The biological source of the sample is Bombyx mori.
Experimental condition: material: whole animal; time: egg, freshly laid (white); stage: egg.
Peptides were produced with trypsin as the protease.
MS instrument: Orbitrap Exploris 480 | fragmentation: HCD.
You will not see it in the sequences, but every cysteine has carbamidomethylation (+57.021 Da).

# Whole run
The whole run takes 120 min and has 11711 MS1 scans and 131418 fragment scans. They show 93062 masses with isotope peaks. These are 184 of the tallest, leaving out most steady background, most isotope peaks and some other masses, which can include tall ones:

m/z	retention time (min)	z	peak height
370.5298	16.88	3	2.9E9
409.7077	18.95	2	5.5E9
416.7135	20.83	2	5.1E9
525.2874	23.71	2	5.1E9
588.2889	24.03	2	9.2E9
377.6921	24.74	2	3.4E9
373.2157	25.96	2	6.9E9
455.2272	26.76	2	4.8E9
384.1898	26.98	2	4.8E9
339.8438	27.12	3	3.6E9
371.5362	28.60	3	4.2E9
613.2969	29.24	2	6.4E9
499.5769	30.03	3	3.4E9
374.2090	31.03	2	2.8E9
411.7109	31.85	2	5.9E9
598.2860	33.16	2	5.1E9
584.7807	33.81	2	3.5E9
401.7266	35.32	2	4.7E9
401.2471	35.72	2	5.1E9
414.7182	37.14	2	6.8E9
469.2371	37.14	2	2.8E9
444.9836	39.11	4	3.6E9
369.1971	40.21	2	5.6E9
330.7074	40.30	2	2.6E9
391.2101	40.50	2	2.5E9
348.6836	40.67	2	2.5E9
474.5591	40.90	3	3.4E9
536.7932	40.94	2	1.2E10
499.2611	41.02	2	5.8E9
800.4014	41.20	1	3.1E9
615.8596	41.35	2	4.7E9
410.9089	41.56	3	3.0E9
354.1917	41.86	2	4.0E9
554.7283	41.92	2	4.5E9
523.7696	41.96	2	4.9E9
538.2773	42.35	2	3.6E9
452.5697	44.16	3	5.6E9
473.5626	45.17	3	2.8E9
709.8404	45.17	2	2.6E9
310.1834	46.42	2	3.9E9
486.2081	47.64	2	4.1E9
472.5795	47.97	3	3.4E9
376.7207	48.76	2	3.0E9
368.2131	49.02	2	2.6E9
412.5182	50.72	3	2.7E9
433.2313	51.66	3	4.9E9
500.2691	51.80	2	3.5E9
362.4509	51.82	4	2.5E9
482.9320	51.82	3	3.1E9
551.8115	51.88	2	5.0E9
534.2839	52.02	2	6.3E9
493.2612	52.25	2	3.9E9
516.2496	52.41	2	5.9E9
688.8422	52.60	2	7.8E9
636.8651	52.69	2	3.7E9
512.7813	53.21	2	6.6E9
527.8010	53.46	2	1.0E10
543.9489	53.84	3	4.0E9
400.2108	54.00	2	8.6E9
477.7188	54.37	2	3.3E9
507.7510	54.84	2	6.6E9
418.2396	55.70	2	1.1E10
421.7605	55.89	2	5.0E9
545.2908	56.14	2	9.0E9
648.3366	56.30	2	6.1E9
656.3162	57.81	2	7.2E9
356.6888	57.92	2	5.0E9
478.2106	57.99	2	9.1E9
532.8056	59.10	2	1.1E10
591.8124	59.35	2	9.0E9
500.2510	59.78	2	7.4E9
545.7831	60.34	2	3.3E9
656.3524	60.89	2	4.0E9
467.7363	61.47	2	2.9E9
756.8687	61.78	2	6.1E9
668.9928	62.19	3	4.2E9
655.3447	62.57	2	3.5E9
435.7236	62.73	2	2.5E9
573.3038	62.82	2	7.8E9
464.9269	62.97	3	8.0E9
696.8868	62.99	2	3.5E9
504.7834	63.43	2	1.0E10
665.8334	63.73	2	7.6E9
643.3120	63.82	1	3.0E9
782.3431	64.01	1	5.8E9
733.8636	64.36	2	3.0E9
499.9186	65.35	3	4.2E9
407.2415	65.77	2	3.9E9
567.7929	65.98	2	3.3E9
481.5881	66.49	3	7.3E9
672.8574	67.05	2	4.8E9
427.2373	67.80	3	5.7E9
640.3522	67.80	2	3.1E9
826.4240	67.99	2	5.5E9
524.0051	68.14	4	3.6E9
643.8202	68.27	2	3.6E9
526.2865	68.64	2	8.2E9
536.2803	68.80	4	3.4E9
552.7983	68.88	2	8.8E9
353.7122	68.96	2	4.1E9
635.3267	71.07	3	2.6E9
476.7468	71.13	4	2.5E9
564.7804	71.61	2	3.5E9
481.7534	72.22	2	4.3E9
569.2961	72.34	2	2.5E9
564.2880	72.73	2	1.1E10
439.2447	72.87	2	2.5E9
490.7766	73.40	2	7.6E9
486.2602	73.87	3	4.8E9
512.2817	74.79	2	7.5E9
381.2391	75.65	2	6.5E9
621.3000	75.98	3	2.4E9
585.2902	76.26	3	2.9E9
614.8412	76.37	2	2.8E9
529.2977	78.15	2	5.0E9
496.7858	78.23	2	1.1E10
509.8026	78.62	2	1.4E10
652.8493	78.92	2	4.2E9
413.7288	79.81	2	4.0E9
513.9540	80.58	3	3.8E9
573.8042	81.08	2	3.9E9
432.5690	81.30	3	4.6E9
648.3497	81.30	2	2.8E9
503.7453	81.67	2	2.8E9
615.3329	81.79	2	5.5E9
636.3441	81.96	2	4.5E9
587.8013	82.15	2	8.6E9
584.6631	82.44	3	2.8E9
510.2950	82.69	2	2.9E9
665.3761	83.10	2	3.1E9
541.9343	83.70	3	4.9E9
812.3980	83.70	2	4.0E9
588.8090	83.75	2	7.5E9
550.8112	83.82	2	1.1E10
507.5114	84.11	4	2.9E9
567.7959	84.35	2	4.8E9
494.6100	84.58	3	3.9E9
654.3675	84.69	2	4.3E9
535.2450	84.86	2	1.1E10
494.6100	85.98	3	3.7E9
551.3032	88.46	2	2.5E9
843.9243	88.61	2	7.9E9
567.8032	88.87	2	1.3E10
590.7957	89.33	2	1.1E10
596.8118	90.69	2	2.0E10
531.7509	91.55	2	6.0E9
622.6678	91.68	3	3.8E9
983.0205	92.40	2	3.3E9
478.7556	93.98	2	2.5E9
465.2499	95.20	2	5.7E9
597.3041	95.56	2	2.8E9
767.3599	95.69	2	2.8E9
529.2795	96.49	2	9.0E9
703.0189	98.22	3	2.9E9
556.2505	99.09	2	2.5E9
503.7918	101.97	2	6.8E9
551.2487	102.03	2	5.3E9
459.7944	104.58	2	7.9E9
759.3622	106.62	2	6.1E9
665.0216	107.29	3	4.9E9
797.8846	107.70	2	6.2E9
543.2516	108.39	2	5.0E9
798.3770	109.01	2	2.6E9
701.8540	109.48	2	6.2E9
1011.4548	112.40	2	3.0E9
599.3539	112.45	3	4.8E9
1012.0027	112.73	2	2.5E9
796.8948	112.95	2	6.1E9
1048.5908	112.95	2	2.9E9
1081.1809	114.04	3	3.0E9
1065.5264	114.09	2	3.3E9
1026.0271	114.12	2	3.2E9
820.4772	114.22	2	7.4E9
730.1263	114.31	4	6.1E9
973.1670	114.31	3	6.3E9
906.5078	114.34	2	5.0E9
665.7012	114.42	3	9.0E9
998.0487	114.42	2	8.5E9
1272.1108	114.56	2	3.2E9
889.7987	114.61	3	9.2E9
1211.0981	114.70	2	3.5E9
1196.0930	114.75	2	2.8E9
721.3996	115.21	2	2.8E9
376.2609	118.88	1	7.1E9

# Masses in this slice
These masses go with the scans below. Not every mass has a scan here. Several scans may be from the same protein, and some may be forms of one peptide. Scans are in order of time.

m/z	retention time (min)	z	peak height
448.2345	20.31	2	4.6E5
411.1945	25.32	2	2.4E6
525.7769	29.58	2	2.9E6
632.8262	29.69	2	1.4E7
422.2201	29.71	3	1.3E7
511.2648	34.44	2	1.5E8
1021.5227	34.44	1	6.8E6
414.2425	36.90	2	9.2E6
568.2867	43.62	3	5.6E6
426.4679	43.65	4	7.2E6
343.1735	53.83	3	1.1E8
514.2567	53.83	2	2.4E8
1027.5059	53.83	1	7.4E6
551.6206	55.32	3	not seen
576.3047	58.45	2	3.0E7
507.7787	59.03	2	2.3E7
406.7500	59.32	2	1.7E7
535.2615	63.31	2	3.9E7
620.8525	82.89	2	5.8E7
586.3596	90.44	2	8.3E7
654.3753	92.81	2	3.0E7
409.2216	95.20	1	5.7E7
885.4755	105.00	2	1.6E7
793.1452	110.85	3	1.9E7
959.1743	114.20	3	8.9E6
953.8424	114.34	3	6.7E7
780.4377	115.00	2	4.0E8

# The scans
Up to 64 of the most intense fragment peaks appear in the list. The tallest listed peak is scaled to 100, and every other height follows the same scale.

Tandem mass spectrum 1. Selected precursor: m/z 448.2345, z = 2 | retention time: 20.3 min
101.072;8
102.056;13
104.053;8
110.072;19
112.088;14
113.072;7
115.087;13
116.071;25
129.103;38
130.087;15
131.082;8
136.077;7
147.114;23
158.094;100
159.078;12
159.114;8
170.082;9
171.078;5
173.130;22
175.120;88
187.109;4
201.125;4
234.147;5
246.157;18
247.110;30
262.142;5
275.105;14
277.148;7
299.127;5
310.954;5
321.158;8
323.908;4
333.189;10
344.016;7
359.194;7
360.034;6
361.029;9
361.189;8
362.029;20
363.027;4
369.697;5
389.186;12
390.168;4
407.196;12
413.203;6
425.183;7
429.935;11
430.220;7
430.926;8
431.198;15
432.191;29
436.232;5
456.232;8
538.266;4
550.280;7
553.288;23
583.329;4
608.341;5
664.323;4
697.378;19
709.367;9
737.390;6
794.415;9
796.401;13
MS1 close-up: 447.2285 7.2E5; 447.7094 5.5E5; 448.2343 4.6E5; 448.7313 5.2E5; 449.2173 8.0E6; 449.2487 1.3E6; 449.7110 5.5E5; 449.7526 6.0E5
Explained peaks:
147.114  y1
608.341  y5
737.390  y6
794.415  y7
159.078  b2
129.103  y1-H2O
130.087  y1-NH3
131.082  a2
102.056  imm E
Proposed sequence: TGEDFAKK, probability 90%

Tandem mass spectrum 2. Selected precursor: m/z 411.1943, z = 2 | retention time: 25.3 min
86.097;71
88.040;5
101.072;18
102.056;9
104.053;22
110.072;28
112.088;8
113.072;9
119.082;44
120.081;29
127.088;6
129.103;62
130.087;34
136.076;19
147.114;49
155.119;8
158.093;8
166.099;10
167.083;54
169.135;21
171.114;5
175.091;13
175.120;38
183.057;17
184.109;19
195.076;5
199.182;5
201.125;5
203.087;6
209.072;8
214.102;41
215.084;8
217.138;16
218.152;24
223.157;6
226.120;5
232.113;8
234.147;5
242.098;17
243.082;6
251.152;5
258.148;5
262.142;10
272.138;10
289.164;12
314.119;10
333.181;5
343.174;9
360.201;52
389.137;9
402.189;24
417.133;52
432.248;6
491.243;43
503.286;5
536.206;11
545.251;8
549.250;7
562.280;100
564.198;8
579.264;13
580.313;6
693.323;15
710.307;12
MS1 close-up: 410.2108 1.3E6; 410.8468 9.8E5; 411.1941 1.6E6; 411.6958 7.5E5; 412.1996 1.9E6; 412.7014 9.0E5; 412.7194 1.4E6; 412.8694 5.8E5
Explained peaks:
175.120  y1
289.164  y2
360.201  y3
491.243  y4
562.280  y5
693.323  y6
158.093  y1-NH3
272.138  y2-NH3
343.174  y3-NH3
545.251  y5-NH3
242.098  b2-H2O
243.082  b2-NH3
314.119  b3-NH3
101.072  a1
232.113  a2
402.189  p-H2O 2+
104.053  imm M
112.088  imm R-NH3
Proposed sequence: QMAMANR, probability 99%

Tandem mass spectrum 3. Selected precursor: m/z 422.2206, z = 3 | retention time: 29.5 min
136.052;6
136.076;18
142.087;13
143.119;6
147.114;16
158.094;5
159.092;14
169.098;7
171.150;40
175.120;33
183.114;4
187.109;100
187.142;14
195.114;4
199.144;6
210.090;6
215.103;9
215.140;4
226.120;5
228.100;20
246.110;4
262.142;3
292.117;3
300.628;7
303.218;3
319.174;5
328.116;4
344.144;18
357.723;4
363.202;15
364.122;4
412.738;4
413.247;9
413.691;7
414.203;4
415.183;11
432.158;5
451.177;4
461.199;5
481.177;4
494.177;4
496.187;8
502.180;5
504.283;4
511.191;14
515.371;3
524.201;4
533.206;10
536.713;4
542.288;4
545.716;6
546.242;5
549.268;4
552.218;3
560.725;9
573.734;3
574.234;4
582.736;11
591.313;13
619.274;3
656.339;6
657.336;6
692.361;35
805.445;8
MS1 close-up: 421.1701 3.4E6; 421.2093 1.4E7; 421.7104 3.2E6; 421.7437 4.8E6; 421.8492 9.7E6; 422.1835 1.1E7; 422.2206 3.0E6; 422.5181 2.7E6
Explained peaks:
147.114  y1
262.142  y2
504.283  y4
591.313  y5
692.361  y6
805.445  y7
215.103  b2
187.109  a2
228.100  internal-GST-H2O
246.110  internal-GST
Proposed sequence: DVGSTITSNKDK, probability 99%

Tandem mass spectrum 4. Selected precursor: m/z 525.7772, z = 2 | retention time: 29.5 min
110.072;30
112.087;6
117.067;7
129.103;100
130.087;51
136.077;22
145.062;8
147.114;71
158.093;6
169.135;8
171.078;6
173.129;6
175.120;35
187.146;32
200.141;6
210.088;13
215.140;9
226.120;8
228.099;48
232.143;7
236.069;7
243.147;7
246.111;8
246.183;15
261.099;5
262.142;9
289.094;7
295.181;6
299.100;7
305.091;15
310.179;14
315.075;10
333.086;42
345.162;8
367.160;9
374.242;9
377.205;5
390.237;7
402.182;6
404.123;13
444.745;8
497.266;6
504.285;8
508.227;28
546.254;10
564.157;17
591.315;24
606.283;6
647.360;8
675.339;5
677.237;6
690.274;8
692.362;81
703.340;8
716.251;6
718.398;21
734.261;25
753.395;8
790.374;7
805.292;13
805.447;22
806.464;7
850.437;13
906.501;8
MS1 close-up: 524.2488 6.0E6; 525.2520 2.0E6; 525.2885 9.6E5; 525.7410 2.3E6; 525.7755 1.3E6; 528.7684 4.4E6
Compared with scan 3, the neutral mass is about 214.10 Da lighter. The peaks in common include scan 3's y1, y2, y4, y5, y6 and y7.
Explained peaks:
147.114  y1
262.142  y2
390.237  y3
504.285  y4
591.315  y5
692.362  y6
805.447  y7
906.501  y8
497.266  y9 2+
145.062  b2
246.111  b3
129.103  y1-H2O
130.087  y1-NH3
675.339  y6-NH3
444.745  y8-H2O 2+
228.099  b3-H2O
117.067  a2
Proposed sequence: GSTITSNKDK, probability 99%

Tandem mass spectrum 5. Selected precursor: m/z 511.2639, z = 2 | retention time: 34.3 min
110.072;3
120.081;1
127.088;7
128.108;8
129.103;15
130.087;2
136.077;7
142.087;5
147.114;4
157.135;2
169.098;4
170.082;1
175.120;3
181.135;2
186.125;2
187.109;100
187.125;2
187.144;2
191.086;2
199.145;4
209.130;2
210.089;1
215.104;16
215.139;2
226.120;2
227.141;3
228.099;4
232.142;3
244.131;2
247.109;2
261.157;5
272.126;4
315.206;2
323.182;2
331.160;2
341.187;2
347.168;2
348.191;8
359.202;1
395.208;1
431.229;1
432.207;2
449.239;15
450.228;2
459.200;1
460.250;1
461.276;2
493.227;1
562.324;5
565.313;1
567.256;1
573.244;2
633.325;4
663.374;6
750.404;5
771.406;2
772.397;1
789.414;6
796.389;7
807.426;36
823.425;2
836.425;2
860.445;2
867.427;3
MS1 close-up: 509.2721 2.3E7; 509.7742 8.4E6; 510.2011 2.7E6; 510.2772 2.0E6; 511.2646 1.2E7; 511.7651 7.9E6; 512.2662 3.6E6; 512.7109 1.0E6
Against scan 3, the neutral mass is about 243.13 Da lighter. The peaks in common include that scan's b2 and y1. Shifted by that mass: that scan's y4 to 261.157 (y2 here), y5 to 348.191 (y3 here), y6 to 449.239 (y4 here), y7 to 562.324 (y5 here).
Explained peaks:
147.114  y1
261.157  y2
348.191  y3
449.239  y4
562.324  y5
663.374  y6
750.404  y7
807.426  y8
215.104  b2
272.126  b3
129.103  y1-H2O
130.087  y1-NH3
331.160  y3-NH3
431.229  y4-H2O
323.182  y6-H2O 2+
789.414  y8-H2O
395.208  y8-H2O 2+
187.109  a2
244.131  a3
187.144  internal-TI-CO
215.139  internal-TI
Proposed sequence: DVGSTITSNK, probability 99%

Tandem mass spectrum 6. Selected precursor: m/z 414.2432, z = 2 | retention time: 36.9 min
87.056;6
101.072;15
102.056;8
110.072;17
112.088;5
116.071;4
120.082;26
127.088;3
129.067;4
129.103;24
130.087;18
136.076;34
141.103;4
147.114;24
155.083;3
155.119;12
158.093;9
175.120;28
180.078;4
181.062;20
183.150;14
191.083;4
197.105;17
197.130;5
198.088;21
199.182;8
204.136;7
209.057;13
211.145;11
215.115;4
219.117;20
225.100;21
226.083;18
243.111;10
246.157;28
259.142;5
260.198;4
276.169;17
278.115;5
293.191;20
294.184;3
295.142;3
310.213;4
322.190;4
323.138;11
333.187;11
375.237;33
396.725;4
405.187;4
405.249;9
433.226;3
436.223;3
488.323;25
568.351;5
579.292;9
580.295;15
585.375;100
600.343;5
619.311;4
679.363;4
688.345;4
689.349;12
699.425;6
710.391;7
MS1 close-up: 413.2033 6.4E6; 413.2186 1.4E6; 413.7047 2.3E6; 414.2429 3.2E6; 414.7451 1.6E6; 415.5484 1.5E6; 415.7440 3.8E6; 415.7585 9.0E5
Explained peaks:
175.120  y1
276.169  y2
375.237  y3
488.323  y4
585.375  y5
293.191  y5 2+
699.425  y6
243.111  b2
158.093  y1-NH3
259.142  y2-NH3
568.351  y5-NH3
225.100  b2-H2O
226.083  b2-NH3
323.138  b3-NH3
436.223  b4-NH3
101.072  a1
215.115  a2
183.150  internal-PL-CO
211.145  internal-PL
310.213  internal-PLV
87.056  imm N
112.088  imm R-NH3
Proposed sequence: QNPLVTR, probability 99%

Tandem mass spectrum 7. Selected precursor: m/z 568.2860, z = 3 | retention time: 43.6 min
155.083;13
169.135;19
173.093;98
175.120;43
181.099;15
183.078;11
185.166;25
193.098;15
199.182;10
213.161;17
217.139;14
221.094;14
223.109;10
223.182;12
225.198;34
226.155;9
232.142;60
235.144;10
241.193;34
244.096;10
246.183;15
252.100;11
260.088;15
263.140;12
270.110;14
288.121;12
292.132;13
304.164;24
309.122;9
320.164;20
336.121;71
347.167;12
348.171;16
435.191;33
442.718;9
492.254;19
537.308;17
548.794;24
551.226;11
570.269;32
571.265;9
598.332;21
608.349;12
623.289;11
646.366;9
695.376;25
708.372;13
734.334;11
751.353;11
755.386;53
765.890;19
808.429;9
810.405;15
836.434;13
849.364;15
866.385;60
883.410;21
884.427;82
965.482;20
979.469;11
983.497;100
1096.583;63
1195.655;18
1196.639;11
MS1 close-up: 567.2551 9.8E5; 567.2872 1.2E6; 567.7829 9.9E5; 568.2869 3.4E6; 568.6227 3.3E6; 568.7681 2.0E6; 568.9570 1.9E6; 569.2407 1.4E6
Explained peaks:
175.120  y1
304.164  y2
570.269  y4
755.386  y6
884.427  y7
442.718  y7 2+
983.497  y8
492.254  y8 2+
1096.583  y9
548.794  y9 2+
1195.655  y10
598.332  y10 2+
708.372  y12 2+
765.890  y13 2+
173.093  b2
288.121  b3
965.482  y8-H2O
155.083  b2-H2O
270.110  b3-H2O
185.166  internal-VI-CO
193.098  internal-GY-CO
213.161  internal-VI
221.094  internal-GY
235.144  internal-YV-CO
244.096  internal-ADG
263.140  internal-YV
320.164  internal-GYV
336.121  internal-DGY
435.191  internal-DGYV
Proposed sequence: TADGYVIVEGKHEER, probability 99%

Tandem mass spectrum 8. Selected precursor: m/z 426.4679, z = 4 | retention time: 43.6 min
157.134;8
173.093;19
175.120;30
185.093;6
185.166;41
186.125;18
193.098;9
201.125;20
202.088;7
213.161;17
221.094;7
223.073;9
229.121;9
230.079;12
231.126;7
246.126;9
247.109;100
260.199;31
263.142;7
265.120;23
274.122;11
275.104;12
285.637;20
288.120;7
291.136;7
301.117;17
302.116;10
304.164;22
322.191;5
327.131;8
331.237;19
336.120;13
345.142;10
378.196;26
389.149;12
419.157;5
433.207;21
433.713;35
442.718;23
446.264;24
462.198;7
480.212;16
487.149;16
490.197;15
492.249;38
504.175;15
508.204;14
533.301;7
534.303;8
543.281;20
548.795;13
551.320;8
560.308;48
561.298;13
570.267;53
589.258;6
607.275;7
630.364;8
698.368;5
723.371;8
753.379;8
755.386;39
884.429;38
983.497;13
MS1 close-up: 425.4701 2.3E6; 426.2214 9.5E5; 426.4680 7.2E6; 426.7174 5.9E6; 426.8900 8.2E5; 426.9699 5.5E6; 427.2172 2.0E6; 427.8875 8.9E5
Same neutral mass as scan 7, in a different charge state and at about the same time. The peaks in common include scan 7's y2, y4, y6, y7, y7 2+, y8, y8 2+ and y9 2+.
Explained peaks:
175.120  y1
304.164  y2
433.207  y3
570.267  y4
285.637  y4 2+
698.368  y5
755.386  y6
378.196  y6 2+
884.429  y7
442.718  y7 2+
983.497  y8
492.249  y8 2+
548.795  y9 2+
173.093  b2
288.120  b3
345.142  b4
508.204  b5
607.275  b6
433.713  y7-H2O 2+
327.131  b4-H2O
490.197  b5-H2O
480.212  a5
185.166  internal-VI-CO
186.125  internal-GK
193.098  internal-GY-CO
201.125  internal-VE-CO
213.161  internal-VI
221.094  internal-GY
229.121  internal-VE
263.142  internal-YV
336.120  internal-DGY
Proposed sequence: TADGYVIVEGKHEER, probability 99%

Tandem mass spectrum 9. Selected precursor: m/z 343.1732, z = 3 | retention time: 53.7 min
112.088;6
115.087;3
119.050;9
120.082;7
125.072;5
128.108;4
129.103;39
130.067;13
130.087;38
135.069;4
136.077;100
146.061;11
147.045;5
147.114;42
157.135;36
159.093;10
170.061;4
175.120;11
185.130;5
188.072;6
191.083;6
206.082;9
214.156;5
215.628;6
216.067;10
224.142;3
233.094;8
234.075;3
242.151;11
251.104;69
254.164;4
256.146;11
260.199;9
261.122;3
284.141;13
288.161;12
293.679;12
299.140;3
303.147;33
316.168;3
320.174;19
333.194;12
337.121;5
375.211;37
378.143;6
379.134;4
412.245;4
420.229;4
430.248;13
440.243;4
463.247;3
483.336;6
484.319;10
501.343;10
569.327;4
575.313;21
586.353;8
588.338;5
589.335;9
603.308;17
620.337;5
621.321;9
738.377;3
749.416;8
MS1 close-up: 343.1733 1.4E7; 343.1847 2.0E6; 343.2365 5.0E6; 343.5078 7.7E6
Explained peaks:
147.114  y1
333.194  y2
430.248  y3
215.628  y3 2+
586.353  y4
293.679  y4 2+
749.416  y5
375.211  y5 2+
129.103  y1-H2O
130.087  y1-NH3
316.168  y2-NH3
569.327  y4-NH3
251.104  a2
254.164  internal-RP
256.146  internal-PW-CO
284.141  internal-PW
320.174  internal-YR
440.243  internal-RPW
603.308  internal-YRPW
112.088  imm R-NH3
136.077  imm Y
159.093  imm W
Proposed sequence: DYYRPWK, probability 99%

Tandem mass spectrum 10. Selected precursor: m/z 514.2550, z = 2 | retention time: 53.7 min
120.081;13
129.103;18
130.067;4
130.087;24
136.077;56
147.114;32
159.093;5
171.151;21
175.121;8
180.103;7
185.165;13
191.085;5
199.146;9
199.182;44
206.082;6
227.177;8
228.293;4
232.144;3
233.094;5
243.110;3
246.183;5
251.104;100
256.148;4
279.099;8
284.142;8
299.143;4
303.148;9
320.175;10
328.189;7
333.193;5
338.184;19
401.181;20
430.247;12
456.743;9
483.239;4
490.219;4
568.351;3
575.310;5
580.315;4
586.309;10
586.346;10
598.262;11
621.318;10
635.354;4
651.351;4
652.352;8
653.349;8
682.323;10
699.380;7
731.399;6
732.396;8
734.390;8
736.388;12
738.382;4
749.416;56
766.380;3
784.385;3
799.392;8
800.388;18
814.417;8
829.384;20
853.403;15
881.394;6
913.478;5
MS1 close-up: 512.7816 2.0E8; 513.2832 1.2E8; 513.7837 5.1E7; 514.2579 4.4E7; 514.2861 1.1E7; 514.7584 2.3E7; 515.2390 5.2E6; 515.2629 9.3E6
Same neutral mass as scan 9, in a different charge state and at about the same time. The peaks in common include that scan's y1, y2, y3, y4 and y5.
Explained peaks:
147.114  y1
333.193  y2
430.247  y3
586.346  y4
749.416  y5
456.743  y6 2+
279.099  b2
598.262  b4
881.394  b6
129.103  y1-H2O
130.087  y1-NH3
732.396  y5-NH3
251.104  a2
853.403  a6
256.148  internal-PW-CO
284.142  internal-PW
320.175  internal-YR
483.239  internal-YYR
136.077  imm Y
159.093  imm W
Proposed sequence: DYYRPWK, probability 99%

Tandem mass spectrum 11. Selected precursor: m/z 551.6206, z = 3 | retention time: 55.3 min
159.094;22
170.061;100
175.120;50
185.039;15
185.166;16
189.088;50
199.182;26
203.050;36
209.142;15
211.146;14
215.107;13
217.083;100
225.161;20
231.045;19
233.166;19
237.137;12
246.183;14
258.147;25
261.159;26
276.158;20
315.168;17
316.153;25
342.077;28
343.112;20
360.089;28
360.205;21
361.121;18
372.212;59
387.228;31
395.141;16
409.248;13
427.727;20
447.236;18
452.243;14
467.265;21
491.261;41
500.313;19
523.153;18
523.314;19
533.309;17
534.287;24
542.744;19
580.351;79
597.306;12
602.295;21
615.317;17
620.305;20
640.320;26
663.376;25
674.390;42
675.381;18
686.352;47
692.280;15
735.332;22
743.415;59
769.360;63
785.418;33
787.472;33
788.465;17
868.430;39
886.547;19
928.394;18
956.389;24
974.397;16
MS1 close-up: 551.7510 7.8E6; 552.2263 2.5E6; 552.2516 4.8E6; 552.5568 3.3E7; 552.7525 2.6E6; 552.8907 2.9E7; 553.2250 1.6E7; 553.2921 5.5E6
Explained peaks:
246.183  y2
409.248  y3
640.320  y5
769.360  y6
868.430  y7
686.352  b7
785.418  b8
467.265  b5-H2O
Proposed sequence: GLKGESNVVECAYVK, probability 90%

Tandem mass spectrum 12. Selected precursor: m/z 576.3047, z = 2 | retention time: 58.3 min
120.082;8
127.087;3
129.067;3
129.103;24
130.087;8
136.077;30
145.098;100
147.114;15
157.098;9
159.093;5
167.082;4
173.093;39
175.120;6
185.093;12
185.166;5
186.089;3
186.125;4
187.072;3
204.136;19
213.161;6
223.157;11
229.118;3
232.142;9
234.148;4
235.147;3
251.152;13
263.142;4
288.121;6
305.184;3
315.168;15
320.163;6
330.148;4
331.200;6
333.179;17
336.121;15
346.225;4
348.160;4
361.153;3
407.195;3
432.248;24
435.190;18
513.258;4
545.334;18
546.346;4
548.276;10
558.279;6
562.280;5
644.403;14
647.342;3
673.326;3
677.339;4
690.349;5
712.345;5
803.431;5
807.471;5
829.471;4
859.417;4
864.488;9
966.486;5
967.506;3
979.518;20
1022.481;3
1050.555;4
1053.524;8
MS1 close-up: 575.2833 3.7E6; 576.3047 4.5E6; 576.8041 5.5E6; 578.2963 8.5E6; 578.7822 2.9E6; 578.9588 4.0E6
Against scan 7, the neutral mass is about 551.24 Da lighter. The peaks in common include scan 7's b2 and b3. Shifted by that mass: scan 7's y7 to 333.179 (y3 here), y8 to 432.248 (y4 here), y9 to 545.334 (y5 here), y10 to 644.403 (y6 here).
Explained peaks:
147.114  y1
204.136  y2
333.179  y3
432.248  y4
545.334  y5
644.403  y6
807.471  y7
864.488  y8
979.518  y9
1050.555  y10
173.093  b2
288.121  b3
129.103  y1-H2O
130.087  y1-NH3
186.125  y2-H2O
315.168  y3-H2O
145.098  a2
185.166  internal-VI-CO
187.072  internal-AD
213.161  internal-VI
229.118  internal-VE
235.147  internal-YV-CO
263.142  internal-YV
320.163  internal-GYV
336.121  internal-DGY
435.190  internal-DGYV
136.077  imm Y
Proposed sequence: TADGYVIVEGK, probability 98%

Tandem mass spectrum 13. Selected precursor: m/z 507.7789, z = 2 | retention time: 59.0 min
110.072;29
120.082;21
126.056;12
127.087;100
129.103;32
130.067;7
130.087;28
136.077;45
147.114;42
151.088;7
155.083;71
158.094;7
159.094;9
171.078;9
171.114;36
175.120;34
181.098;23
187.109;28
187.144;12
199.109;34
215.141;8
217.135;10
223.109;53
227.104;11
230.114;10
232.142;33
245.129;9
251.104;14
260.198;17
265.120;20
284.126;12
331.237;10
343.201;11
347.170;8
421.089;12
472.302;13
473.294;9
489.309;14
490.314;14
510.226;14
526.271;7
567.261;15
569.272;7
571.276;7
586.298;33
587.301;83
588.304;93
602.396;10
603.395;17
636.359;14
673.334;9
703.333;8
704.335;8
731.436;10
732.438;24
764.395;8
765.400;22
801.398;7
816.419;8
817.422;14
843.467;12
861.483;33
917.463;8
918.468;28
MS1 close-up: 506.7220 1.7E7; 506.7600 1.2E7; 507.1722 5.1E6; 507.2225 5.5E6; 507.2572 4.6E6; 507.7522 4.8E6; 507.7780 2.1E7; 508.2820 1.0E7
Explained peaks:
147.114  y1
260.198  y2
331.237  y3
489.309  y5
602.396  y6
731.436  y7
155.083  b2
284.126  b3
129.103  y1-H2O
130.087  y1-NH3
127.087  a2
230.114  internal-SAA
343.201  internal-LSAA
Proposed sequence: GPEELSAAIK, probability 99%

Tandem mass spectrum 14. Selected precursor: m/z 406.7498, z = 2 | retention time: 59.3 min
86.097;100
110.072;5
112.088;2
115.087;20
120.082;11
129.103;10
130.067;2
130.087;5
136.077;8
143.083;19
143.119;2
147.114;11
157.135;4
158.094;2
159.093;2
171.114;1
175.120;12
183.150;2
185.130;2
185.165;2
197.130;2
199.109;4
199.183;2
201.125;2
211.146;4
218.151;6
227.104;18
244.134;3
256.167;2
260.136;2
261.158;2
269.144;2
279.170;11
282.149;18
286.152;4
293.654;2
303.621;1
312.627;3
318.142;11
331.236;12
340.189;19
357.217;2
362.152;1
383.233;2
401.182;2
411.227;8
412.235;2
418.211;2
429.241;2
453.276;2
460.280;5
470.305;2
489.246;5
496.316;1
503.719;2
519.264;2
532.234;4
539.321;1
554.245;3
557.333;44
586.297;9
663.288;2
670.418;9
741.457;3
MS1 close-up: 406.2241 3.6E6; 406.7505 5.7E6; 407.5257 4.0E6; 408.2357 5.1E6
Explained peaks:
147.114  y1
218.151  y2
331.236  y3
460.280  y4
557.333  y5
279.170  y5 2+
670.418  y6
741.457  y7
143.083  b2
256.167  b3
129.103  y1-H2O
130.087  y1-NH3
201.125  y2-NH3
539.321  y5-H2O
115.087  a2
157.135  internal-AL-CO
183.150  internal-LP-CO
185.130  internal-AL
199.109  internal-PE-CO
211.146  internal-LP
227.104  internal-PE
340.189  internal-LPE
411.227  internal-ALPE
453.276  internal-LPEL
86.097  imm L/I
Proposed sequence: AALPELAK, probability 99%

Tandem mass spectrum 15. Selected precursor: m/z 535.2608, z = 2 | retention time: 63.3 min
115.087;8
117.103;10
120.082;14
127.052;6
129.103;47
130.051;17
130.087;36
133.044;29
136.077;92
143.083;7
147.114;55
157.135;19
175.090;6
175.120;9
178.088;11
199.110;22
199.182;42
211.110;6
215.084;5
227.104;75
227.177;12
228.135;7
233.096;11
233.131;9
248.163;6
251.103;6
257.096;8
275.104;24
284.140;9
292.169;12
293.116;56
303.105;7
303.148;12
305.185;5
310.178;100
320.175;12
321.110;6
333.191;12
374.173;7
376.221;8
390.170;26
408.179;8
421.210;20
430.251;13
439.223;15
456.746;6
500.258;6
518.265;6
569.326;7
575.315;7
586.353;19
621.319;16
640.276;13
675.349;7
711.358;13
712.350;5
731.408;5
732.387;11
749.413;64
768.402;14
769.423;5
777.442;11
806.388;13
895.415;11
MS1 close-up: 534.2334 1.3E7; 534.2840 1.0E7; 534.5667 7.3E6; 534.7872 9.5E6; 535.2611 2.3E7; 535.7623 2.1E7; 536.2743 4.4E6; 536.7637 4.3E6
Compared with scan 9, this peptide measures about 42.01 Da heavier. The peaks in common include that scan's y1, y2, y3, y4 and y5.
Explained peaks:
147.114  y1
333.191  y2
430.251  y3
586.353  y4
749.413  y5
456.746  y6 2+
321.110  b2
640.276  b4
129.103  y1-H2O
130.087  y1-NH3
569.326  y4-NH3
732.387  y5-NH3
303.105  b2-H2O
130.051  a1
293.116  a2
136.077  imm Y
Proposed sequence: [+42.0106]-DYYRPWK, probability 85%

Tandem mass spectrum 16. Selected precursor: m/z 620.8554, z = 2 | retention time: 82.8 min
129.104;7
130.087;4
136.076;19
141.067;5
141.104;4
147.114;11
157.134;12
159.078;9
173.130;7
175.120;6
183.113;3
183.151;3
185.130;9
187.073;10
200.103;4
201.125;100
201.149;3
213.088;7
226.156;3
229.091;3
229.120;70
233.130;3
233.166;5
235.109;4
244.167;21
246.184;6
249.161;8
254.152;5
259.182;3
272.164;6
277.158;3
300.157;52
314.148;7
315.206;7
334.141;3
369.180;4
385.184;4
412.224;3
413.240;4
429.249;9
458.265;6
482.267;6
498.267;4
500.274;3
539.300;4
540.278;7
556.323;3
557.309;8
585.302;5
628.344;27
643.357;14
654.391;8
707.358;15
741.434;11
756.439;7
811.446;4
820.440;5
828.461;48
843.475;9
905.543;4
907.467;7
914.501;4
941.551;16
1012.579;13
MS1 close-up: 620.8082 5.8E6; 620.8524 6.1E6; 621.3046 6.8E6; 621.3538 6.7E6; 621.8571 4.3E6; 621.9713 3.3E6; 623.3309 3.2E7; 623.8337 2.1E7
Explained peaks:
147.114  y1
244.167  y2
315.206  y3
429.249  y4
557.309  y5
628.344  y6
741.434  y7
828.461  y8
941.551  y9
1012.579  y10
229.120  b2
300.157  b3
413.240  b4
500.274  b5
129.104  y1-H2O
130.087  y1-NH3
226.156  y2-H2O
412.224  y4-NH3
540.278  y5-NH3
811.446  y8-NH3
482.267  b5-H2O
201.125  a2
272.164  a3
157.134  internal-IA-CO
185.130  internal-IA
200.103  internal-AQ
314.148  internal-AQN
385.184  internal-AQNA
Proposed sequence: DIALSIAQNAPK, probability 90%

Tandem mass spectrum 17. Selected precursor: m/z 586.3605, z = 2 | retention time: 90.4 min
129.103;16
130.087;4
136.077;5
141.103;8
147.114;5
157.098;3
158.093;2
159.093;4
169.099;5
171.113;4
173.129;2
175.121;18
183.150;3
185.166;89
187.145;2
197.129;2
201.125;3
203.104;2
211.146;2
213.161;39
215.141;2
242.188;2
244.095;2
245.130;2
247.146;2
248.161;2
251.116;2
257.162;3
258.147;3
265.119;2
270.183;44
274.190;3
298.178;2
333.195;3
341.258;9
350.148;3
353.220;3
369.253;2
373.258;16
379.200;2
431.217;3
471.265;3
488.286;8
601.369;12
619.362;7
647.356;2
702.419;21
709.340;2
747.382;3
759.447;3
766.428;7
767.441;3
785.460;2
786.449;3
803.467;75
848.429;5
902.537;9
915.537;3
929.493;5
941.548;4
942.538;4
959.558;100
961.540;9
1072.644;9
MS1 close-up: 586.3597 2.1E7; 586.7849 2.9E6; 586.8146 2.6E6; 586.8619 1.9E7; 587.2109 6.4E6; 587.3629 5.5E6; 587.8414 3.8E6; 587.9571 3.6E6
Explained peaks:
175.121  y1
274.190  y2
373.258  y3
488.286  y4
601.369  y5
702.419  y6
803.467  y7
902.537  y8
959.558  y9
1072.644  y10
213.161  b2
270.183  b3
369.253  b4
158.093  y1-NH3
257.162  y2-NH3
471.265  y4-NH3
785.460  y7-H2O
941.548  y9-H2O
942.538  y9-NH3
185.166  a2
242.188  a3
341.258  a4
129.103  internal-GV-CO
157.098  internal-GV
171.113  internal-LG
173.129  internal-VT-CO
187.145  internal-TL-CO
197.129  internal-TL-H2O
201.125  internal-VT
203.104  internal-TT
215.141  internal-TL
258.147  internal-GVT
431.217  internal-TTLD
Proposed sequence: VLGVTTLDVVR, probability 99%

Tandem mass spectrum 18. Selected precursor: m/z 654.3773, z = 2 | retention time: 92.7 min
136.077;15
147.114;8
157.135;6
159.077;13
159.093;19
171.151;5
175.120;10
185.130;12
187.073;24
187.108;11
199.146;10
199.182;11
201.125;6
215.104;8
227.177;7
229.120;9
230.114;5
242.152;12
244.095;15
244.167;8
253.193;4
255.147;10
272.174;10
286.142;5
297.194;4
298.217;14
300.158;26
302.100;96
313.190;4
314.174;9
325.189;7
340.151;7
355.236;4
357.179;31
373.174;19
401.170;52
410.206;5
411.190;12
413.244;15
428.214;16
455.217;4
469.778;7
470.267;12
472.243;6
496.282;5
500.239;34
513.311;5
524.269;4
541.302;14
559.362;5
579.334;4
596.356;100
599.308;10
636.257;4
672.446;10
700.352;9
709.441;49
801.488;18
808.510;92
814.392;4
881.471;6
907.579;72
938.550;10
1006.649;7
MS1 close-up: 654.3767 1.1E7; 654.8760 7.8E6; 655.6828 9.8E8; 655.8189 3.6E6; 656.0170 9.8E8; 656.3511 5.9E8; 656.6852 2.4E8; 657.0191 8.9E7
Explained peaks:
175.120  y1
272.174  y2
596.356  y6
709.441  y7
808.510  y8
907.579  y9
1006.649  y10
187.073  b2
302.100  b3
401.170  b4
500.239  b5
599.308  b6
255.147  y2-NH3
579.334  y6-NH3
159.077  a2
373.174  a4
472.243  a5
171.151  internal-VV-CO
187.108  internal-DV-CO
199.146  internal-VV
215.104  internal-DV
286.142  internal-ADV
298.217  internal-VVV
314.174  internal-DVV
325.189  internal-PAGV
413.244  internal-DVVV
Proposed sequence: DADVVVIPAGVPR, probability 90%

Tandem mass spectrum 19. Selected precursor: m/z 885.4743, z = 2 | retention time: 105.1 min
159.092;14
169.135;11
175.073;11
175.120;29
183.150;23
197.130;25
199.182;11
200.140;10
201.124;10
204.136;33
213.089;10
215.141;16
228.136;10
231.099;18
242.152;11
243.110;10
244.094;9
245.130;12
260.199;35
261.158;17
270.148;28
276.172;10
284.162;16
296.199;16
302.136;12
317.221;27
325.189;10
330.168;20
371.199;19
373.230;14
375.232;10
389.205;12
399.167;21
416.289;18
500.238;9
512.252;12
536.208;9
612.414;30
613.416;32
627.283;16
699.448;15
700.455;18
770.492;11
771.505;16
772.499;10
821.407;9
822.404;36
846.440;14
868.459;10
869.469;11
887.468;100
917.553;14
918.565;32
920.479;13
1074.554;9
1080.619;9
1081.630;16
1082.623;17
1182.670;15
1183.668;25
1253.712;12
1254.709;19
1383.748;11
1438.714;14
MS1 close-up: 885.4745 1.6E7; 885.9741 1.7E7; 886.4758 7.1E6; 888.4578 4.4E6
Explained peaks:
204.136  y2
317.221  y3
416.289  y4
612.414  y6
699.448  y7
917.553  y9
1080.619  y10
175.073  b2
389.205  b4
270.148  b3-H2O
371.199  b4-H2O
500.238  b5-H2O
284.162  internal-SPV
296.199  internal-PVV
302.136  internal-TEA
Proposed sequence: SSLTEATYFASPVVLGK, probability 99%

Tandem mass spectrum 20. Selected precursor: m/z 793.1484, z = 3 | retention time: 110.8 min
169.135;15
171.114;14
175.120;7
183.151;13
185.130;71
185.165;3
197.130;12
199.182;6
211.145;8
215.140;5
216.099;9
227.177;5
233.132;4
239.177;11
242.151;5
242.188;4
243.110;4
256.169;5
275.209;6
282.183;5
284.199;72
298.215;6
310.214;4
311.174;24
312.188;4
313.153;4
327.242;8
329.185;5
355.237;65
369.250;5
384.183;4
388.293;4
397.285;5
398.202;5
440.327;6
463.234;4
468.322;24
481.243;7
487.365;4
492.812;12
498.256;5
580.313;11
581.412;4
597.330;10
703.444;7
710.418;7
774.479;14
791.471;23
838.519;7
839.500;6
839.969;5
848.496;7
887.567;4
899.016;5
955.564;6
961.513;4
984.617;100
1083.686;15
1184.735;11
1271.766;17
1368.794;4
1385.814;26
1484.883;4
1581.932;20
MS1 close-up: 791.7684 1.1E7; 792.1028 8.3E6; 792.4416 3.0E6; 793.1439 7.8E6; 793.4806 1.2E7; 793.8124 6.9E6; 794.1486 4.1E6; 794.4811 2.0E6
Explained peaks:
275.209  y2
388.293  y3
487.365  y4
703.444  y6
774.479  y7
887.567  y8
984.617  y9
492.812  y9 2+
1083.686  y10
1184.735  y11
1271.766  y12
1385.814  y13
1484.883  y14
1581.932  y15
791.471  y15 2+
848.496  y16 2+
899.016  y17 2+
955.564  y18 2+
185.130  b2
284.199  b3
355.237  b4
468.322  b5
581.412  b6
1368.794  y13-NH3
327.242  a4
440.327  a5
169.135  internal-PV-CO
171.114  internal-VA
183.151  internal-PI-CO
197.130  internal-PV
199.182  internal-II-CO
211.145  internal-PI
215.140  internal-IT
216.099  internal-TN
227.177  internal-II
242.188  internal-LK
282.183  internal-PIA
298.215  internal-AII
310.214  internal-VPI
311.174  internal-NPV
313.153  internal-TNP
329.185  internal-ITN
397.285  internal-IVAI
498.256  internal-PIASE
597.330  internal-PIASEV
Proposed sequence: AIVAIITNPVNSTVPIASEVLKK, probability 99%

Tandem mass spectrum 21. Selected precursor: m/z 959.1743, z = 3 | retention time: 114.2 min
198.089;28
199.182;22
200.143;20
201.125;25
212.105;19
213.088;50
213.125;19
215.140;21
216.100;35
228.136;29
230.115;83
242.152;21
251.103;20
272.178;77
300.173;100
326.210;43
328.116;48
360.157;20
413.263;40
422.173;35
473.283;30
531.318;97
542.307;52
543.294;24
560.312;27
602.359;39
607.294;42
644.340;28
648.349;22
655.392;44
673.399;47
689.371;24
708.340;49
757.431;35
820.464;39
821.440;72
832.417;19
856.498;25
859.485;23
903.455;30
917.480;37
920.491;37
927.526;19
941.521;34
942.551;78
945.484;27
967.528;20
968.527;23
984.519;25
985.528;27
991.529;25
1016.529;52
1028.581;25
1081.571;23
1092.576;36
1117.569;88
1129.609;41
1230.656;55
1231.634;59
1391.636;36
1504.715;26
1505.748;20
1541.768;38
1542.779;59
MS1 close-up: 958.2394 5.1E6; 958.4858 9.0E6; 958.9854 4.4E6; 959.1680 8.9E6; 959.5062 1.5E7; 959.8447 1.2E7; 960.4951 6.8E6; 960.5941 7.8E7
Explained peaks:
607.294  y5
708.340  y6
920.491  y8
991.529  y9
1092.576  y10
945.484  b8
1016.529  b9
1129.609  b10
1230.656  b11
543.294  y5-CH4SO
644.340  y6-CH4SO
757.431  y7-CH4SO
856.498  y8-CH4SO
903.455  y8-NH3
927.526  y9-CH4SO
1028.581  y10-CH4SO
Proposed sequence: LRDQDFGLALTPDDLLTAVITPTM[+15.9949]SR, probability 90%

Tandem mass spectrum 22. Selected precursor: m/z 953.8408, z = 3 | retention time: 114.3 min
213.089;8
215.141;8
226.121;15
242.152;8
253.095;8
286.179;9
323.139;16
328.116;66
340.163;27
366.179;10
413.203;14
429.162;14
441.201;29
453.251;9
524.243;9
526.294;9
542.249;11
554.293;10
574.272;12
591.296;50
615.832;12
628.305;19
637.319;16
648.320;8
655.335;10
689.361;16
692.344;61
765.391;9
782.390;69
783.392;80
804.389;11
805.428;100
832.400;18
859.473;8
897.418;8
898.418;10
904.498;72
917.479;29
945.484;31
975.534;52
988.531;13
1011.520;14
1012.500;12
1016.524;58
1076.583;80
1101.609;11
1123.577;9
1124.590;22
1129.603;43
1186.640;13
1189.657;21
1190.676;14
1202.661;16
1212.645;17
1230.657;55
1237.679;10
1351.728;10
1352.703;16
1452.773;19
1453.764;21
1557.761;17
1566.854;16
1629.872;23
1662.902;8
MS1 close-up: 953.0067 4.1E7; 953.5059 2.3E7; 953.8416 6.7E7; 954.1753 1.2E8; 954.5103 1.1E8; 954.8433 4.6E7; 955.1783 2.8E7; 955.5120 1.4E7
Relative to scan 21, the neutral mass is about 16.00 Da lighter. Recurring here: scan 21's b8, b9, b10 and b11. Shifted by that mass: scan 21's y5 to 591.296, y6 to 692.344, y8 to 904.498, y9 to 975.534, y10 to 1076.583.
Explained peaks:
591.296  y5
692.344  y6
805.428  y7
904.498  y8
975.534  y9
1076.583  y10
1189.657  y11
1629.872  y15
628.305  b5
832.400  b7
945.484  b8
1016.524  b9
1129.603  b10
1230.657  b11
615.832  b11 2+
1557.761  b14
574.272  y5-NH3
1212.645  b11-H2O
988.531  a9
1101.609  a10
1202.661  a11
213.089  internal-PD
215.141  internal-LT
242.152  internal-GLA
286.179  internal-ALT
328.116  internal-PDD
429.162  internal-TPDD
441.201  internal-PDDL
655.335  internal-PDDLLT
Proposed sequence: LRDQDFGLALTPDDLLTAVITPTMSR, probability 99%

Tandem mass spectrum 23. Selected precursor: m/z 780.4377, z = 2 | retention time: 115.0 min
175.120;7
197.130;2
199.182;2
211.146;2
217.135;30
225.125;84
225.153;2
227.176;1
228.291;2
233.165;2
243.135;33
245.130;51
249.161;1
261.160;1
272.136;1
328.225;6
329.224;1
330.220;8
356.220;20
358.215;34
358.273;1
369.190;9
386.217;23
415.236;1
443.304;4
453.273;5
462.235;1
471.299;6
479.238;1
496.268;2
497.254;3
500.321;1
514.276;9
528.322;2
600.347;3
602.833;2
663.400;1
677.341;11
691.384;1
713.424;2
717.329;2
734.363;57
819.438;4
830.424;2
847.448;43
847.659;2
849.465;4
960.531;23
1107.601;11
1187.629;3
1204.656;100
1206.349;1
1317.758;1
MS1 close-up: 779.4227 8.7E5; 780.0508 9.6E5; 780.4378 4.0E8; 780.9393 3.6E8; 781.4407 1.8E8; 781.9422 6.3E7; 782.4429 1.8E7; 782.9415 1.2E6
Explained peaks:
175.120  y1
386.217  y3
514.276  y4
677.341  y5
734.363  y6
847.448  y7
960.531  y8
1107.601  y9
1204.656  y10
602.833  y10 2+
243.135  b2
356.220  b3
453.273  b4
600.347  b5
713.424  b6
272.136  y2-NH3
369.190  y3-NH3
496.268  y4-H2O
497.254  y4-NH3
717.329  y6-NH3
830.424  y7-NH3
1187.629  y10-NH3
225.125  b2-H2O
328.225  a3
199.182  internal-LL-CO
211.146  internal-LP
217.135  internal-PF-CO
227.176  internal-LL
233.165  internal-FI-CO
245.130  internal-PF
261.160  internal-FI
358.215  internal-LPF
462.235  internal-LGYQ
471.299  internal-LLPF
528.322  internal-PFILG
691.384  internal-PFILGY
Proposed sequence: [+42.0106]-SLLPFILGYQPNR, probability 99%

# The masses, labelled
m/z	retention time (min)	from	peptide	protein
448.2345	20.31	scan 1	TGEDFAKK	Malate dehydrogenase (A0A8R2AS55)
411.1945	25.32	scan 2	QMAMANR	Hsp20.1
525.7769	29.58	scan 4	GSTITSNKDK	Hsp20.1
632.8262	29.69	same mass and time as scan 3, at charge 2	DVGSTITSNKDK	Hsp20.1
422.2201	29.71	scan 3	DVGSTITSNKDK	Hsp20.1
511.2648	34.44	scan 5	DVGSTITSNK	Hsp20.1
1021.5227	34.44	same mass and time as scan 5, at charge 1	DVGSTITSNK	Hsp20.1
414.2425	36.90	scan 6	QNPLVTR	Malate dehydrogenase (A0A8R2AS55)
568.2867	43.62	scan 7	TADGYVIVEGKHEER	Hsp20.1
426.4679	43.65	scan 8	TADGYVIVEGKHEER	Hsp20.1
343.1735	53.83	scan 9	DYYRPWK	Hsp20.1
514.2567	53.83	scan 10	DYYRPWK	Hsp20.1
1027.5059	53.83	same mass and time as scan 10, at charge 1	DYYRPWK	Hsp20.1
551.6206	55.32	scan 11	GLKGESNVVECAYVK	Malate dehydrogenase (A0A8R2AS55)
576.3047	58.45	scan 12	TADGYVIVEGK	Hsp20.1
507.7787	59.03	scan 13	GPEELSAAIK	Malate dehydrogenase (A0A8R2AS55)
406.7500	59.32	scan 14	AALPELAK	Malate dehydrogenase (A0A8R2AS55)
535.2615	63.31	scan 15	[+42.0106]-DYYRPWK	Hsp20.1
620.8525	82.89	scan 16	DIALSIAQNAPK	Malate dehydrogenase (A0A8R2AS55)
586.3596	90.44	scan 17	VLGVTTLDVVR	Malate dehydrogenase (A0A8R2AS55)
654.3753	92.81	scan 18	DADVVVIPAGVPR	Malate dehydrogenase (A0A8R2AS55)
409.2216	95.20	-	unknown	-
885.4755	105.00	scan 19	SSLTEATYFASPVVLGK	Malate dehydrogenase (A0A8R2AS55)
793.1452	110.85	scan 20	AIVAIITNPVNSTVPIASEVLKK	Malate dehydrogenase (A0A8R2AS55)
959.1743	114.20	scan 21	LRDQDFGLALTPDDLLTAVITPTM[+15.9949]SR	Hsp20.1
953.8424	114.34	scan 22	LRDQDFGLALTPDDLLTAVITPTMSR	Hsp20.1
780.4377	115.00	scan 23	[+42.0106]-SLLPFILGYQPNR	Hsp20.1

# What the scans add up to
- Scans 1, 6, 11, 13, 14, 16, 17, 18, 19 and 20: 10 peptides of Malate dehydrogenase (A0A8R2AS55). These scans cover residues 49-55, 86-108, 127-161, 170-180, 270-301, 323-330 and 334-341 of its 341 residues.
- Scans 2, 3, 4, 5, 7, 8, 9, 10, 12, 15, 21, 22 and 23: 9 peptides of Heat shock protein hsp20.1 (Hsp20.1, Q5R1P6). These scans cover residues 2-66 and 85-99 of its 178 residues.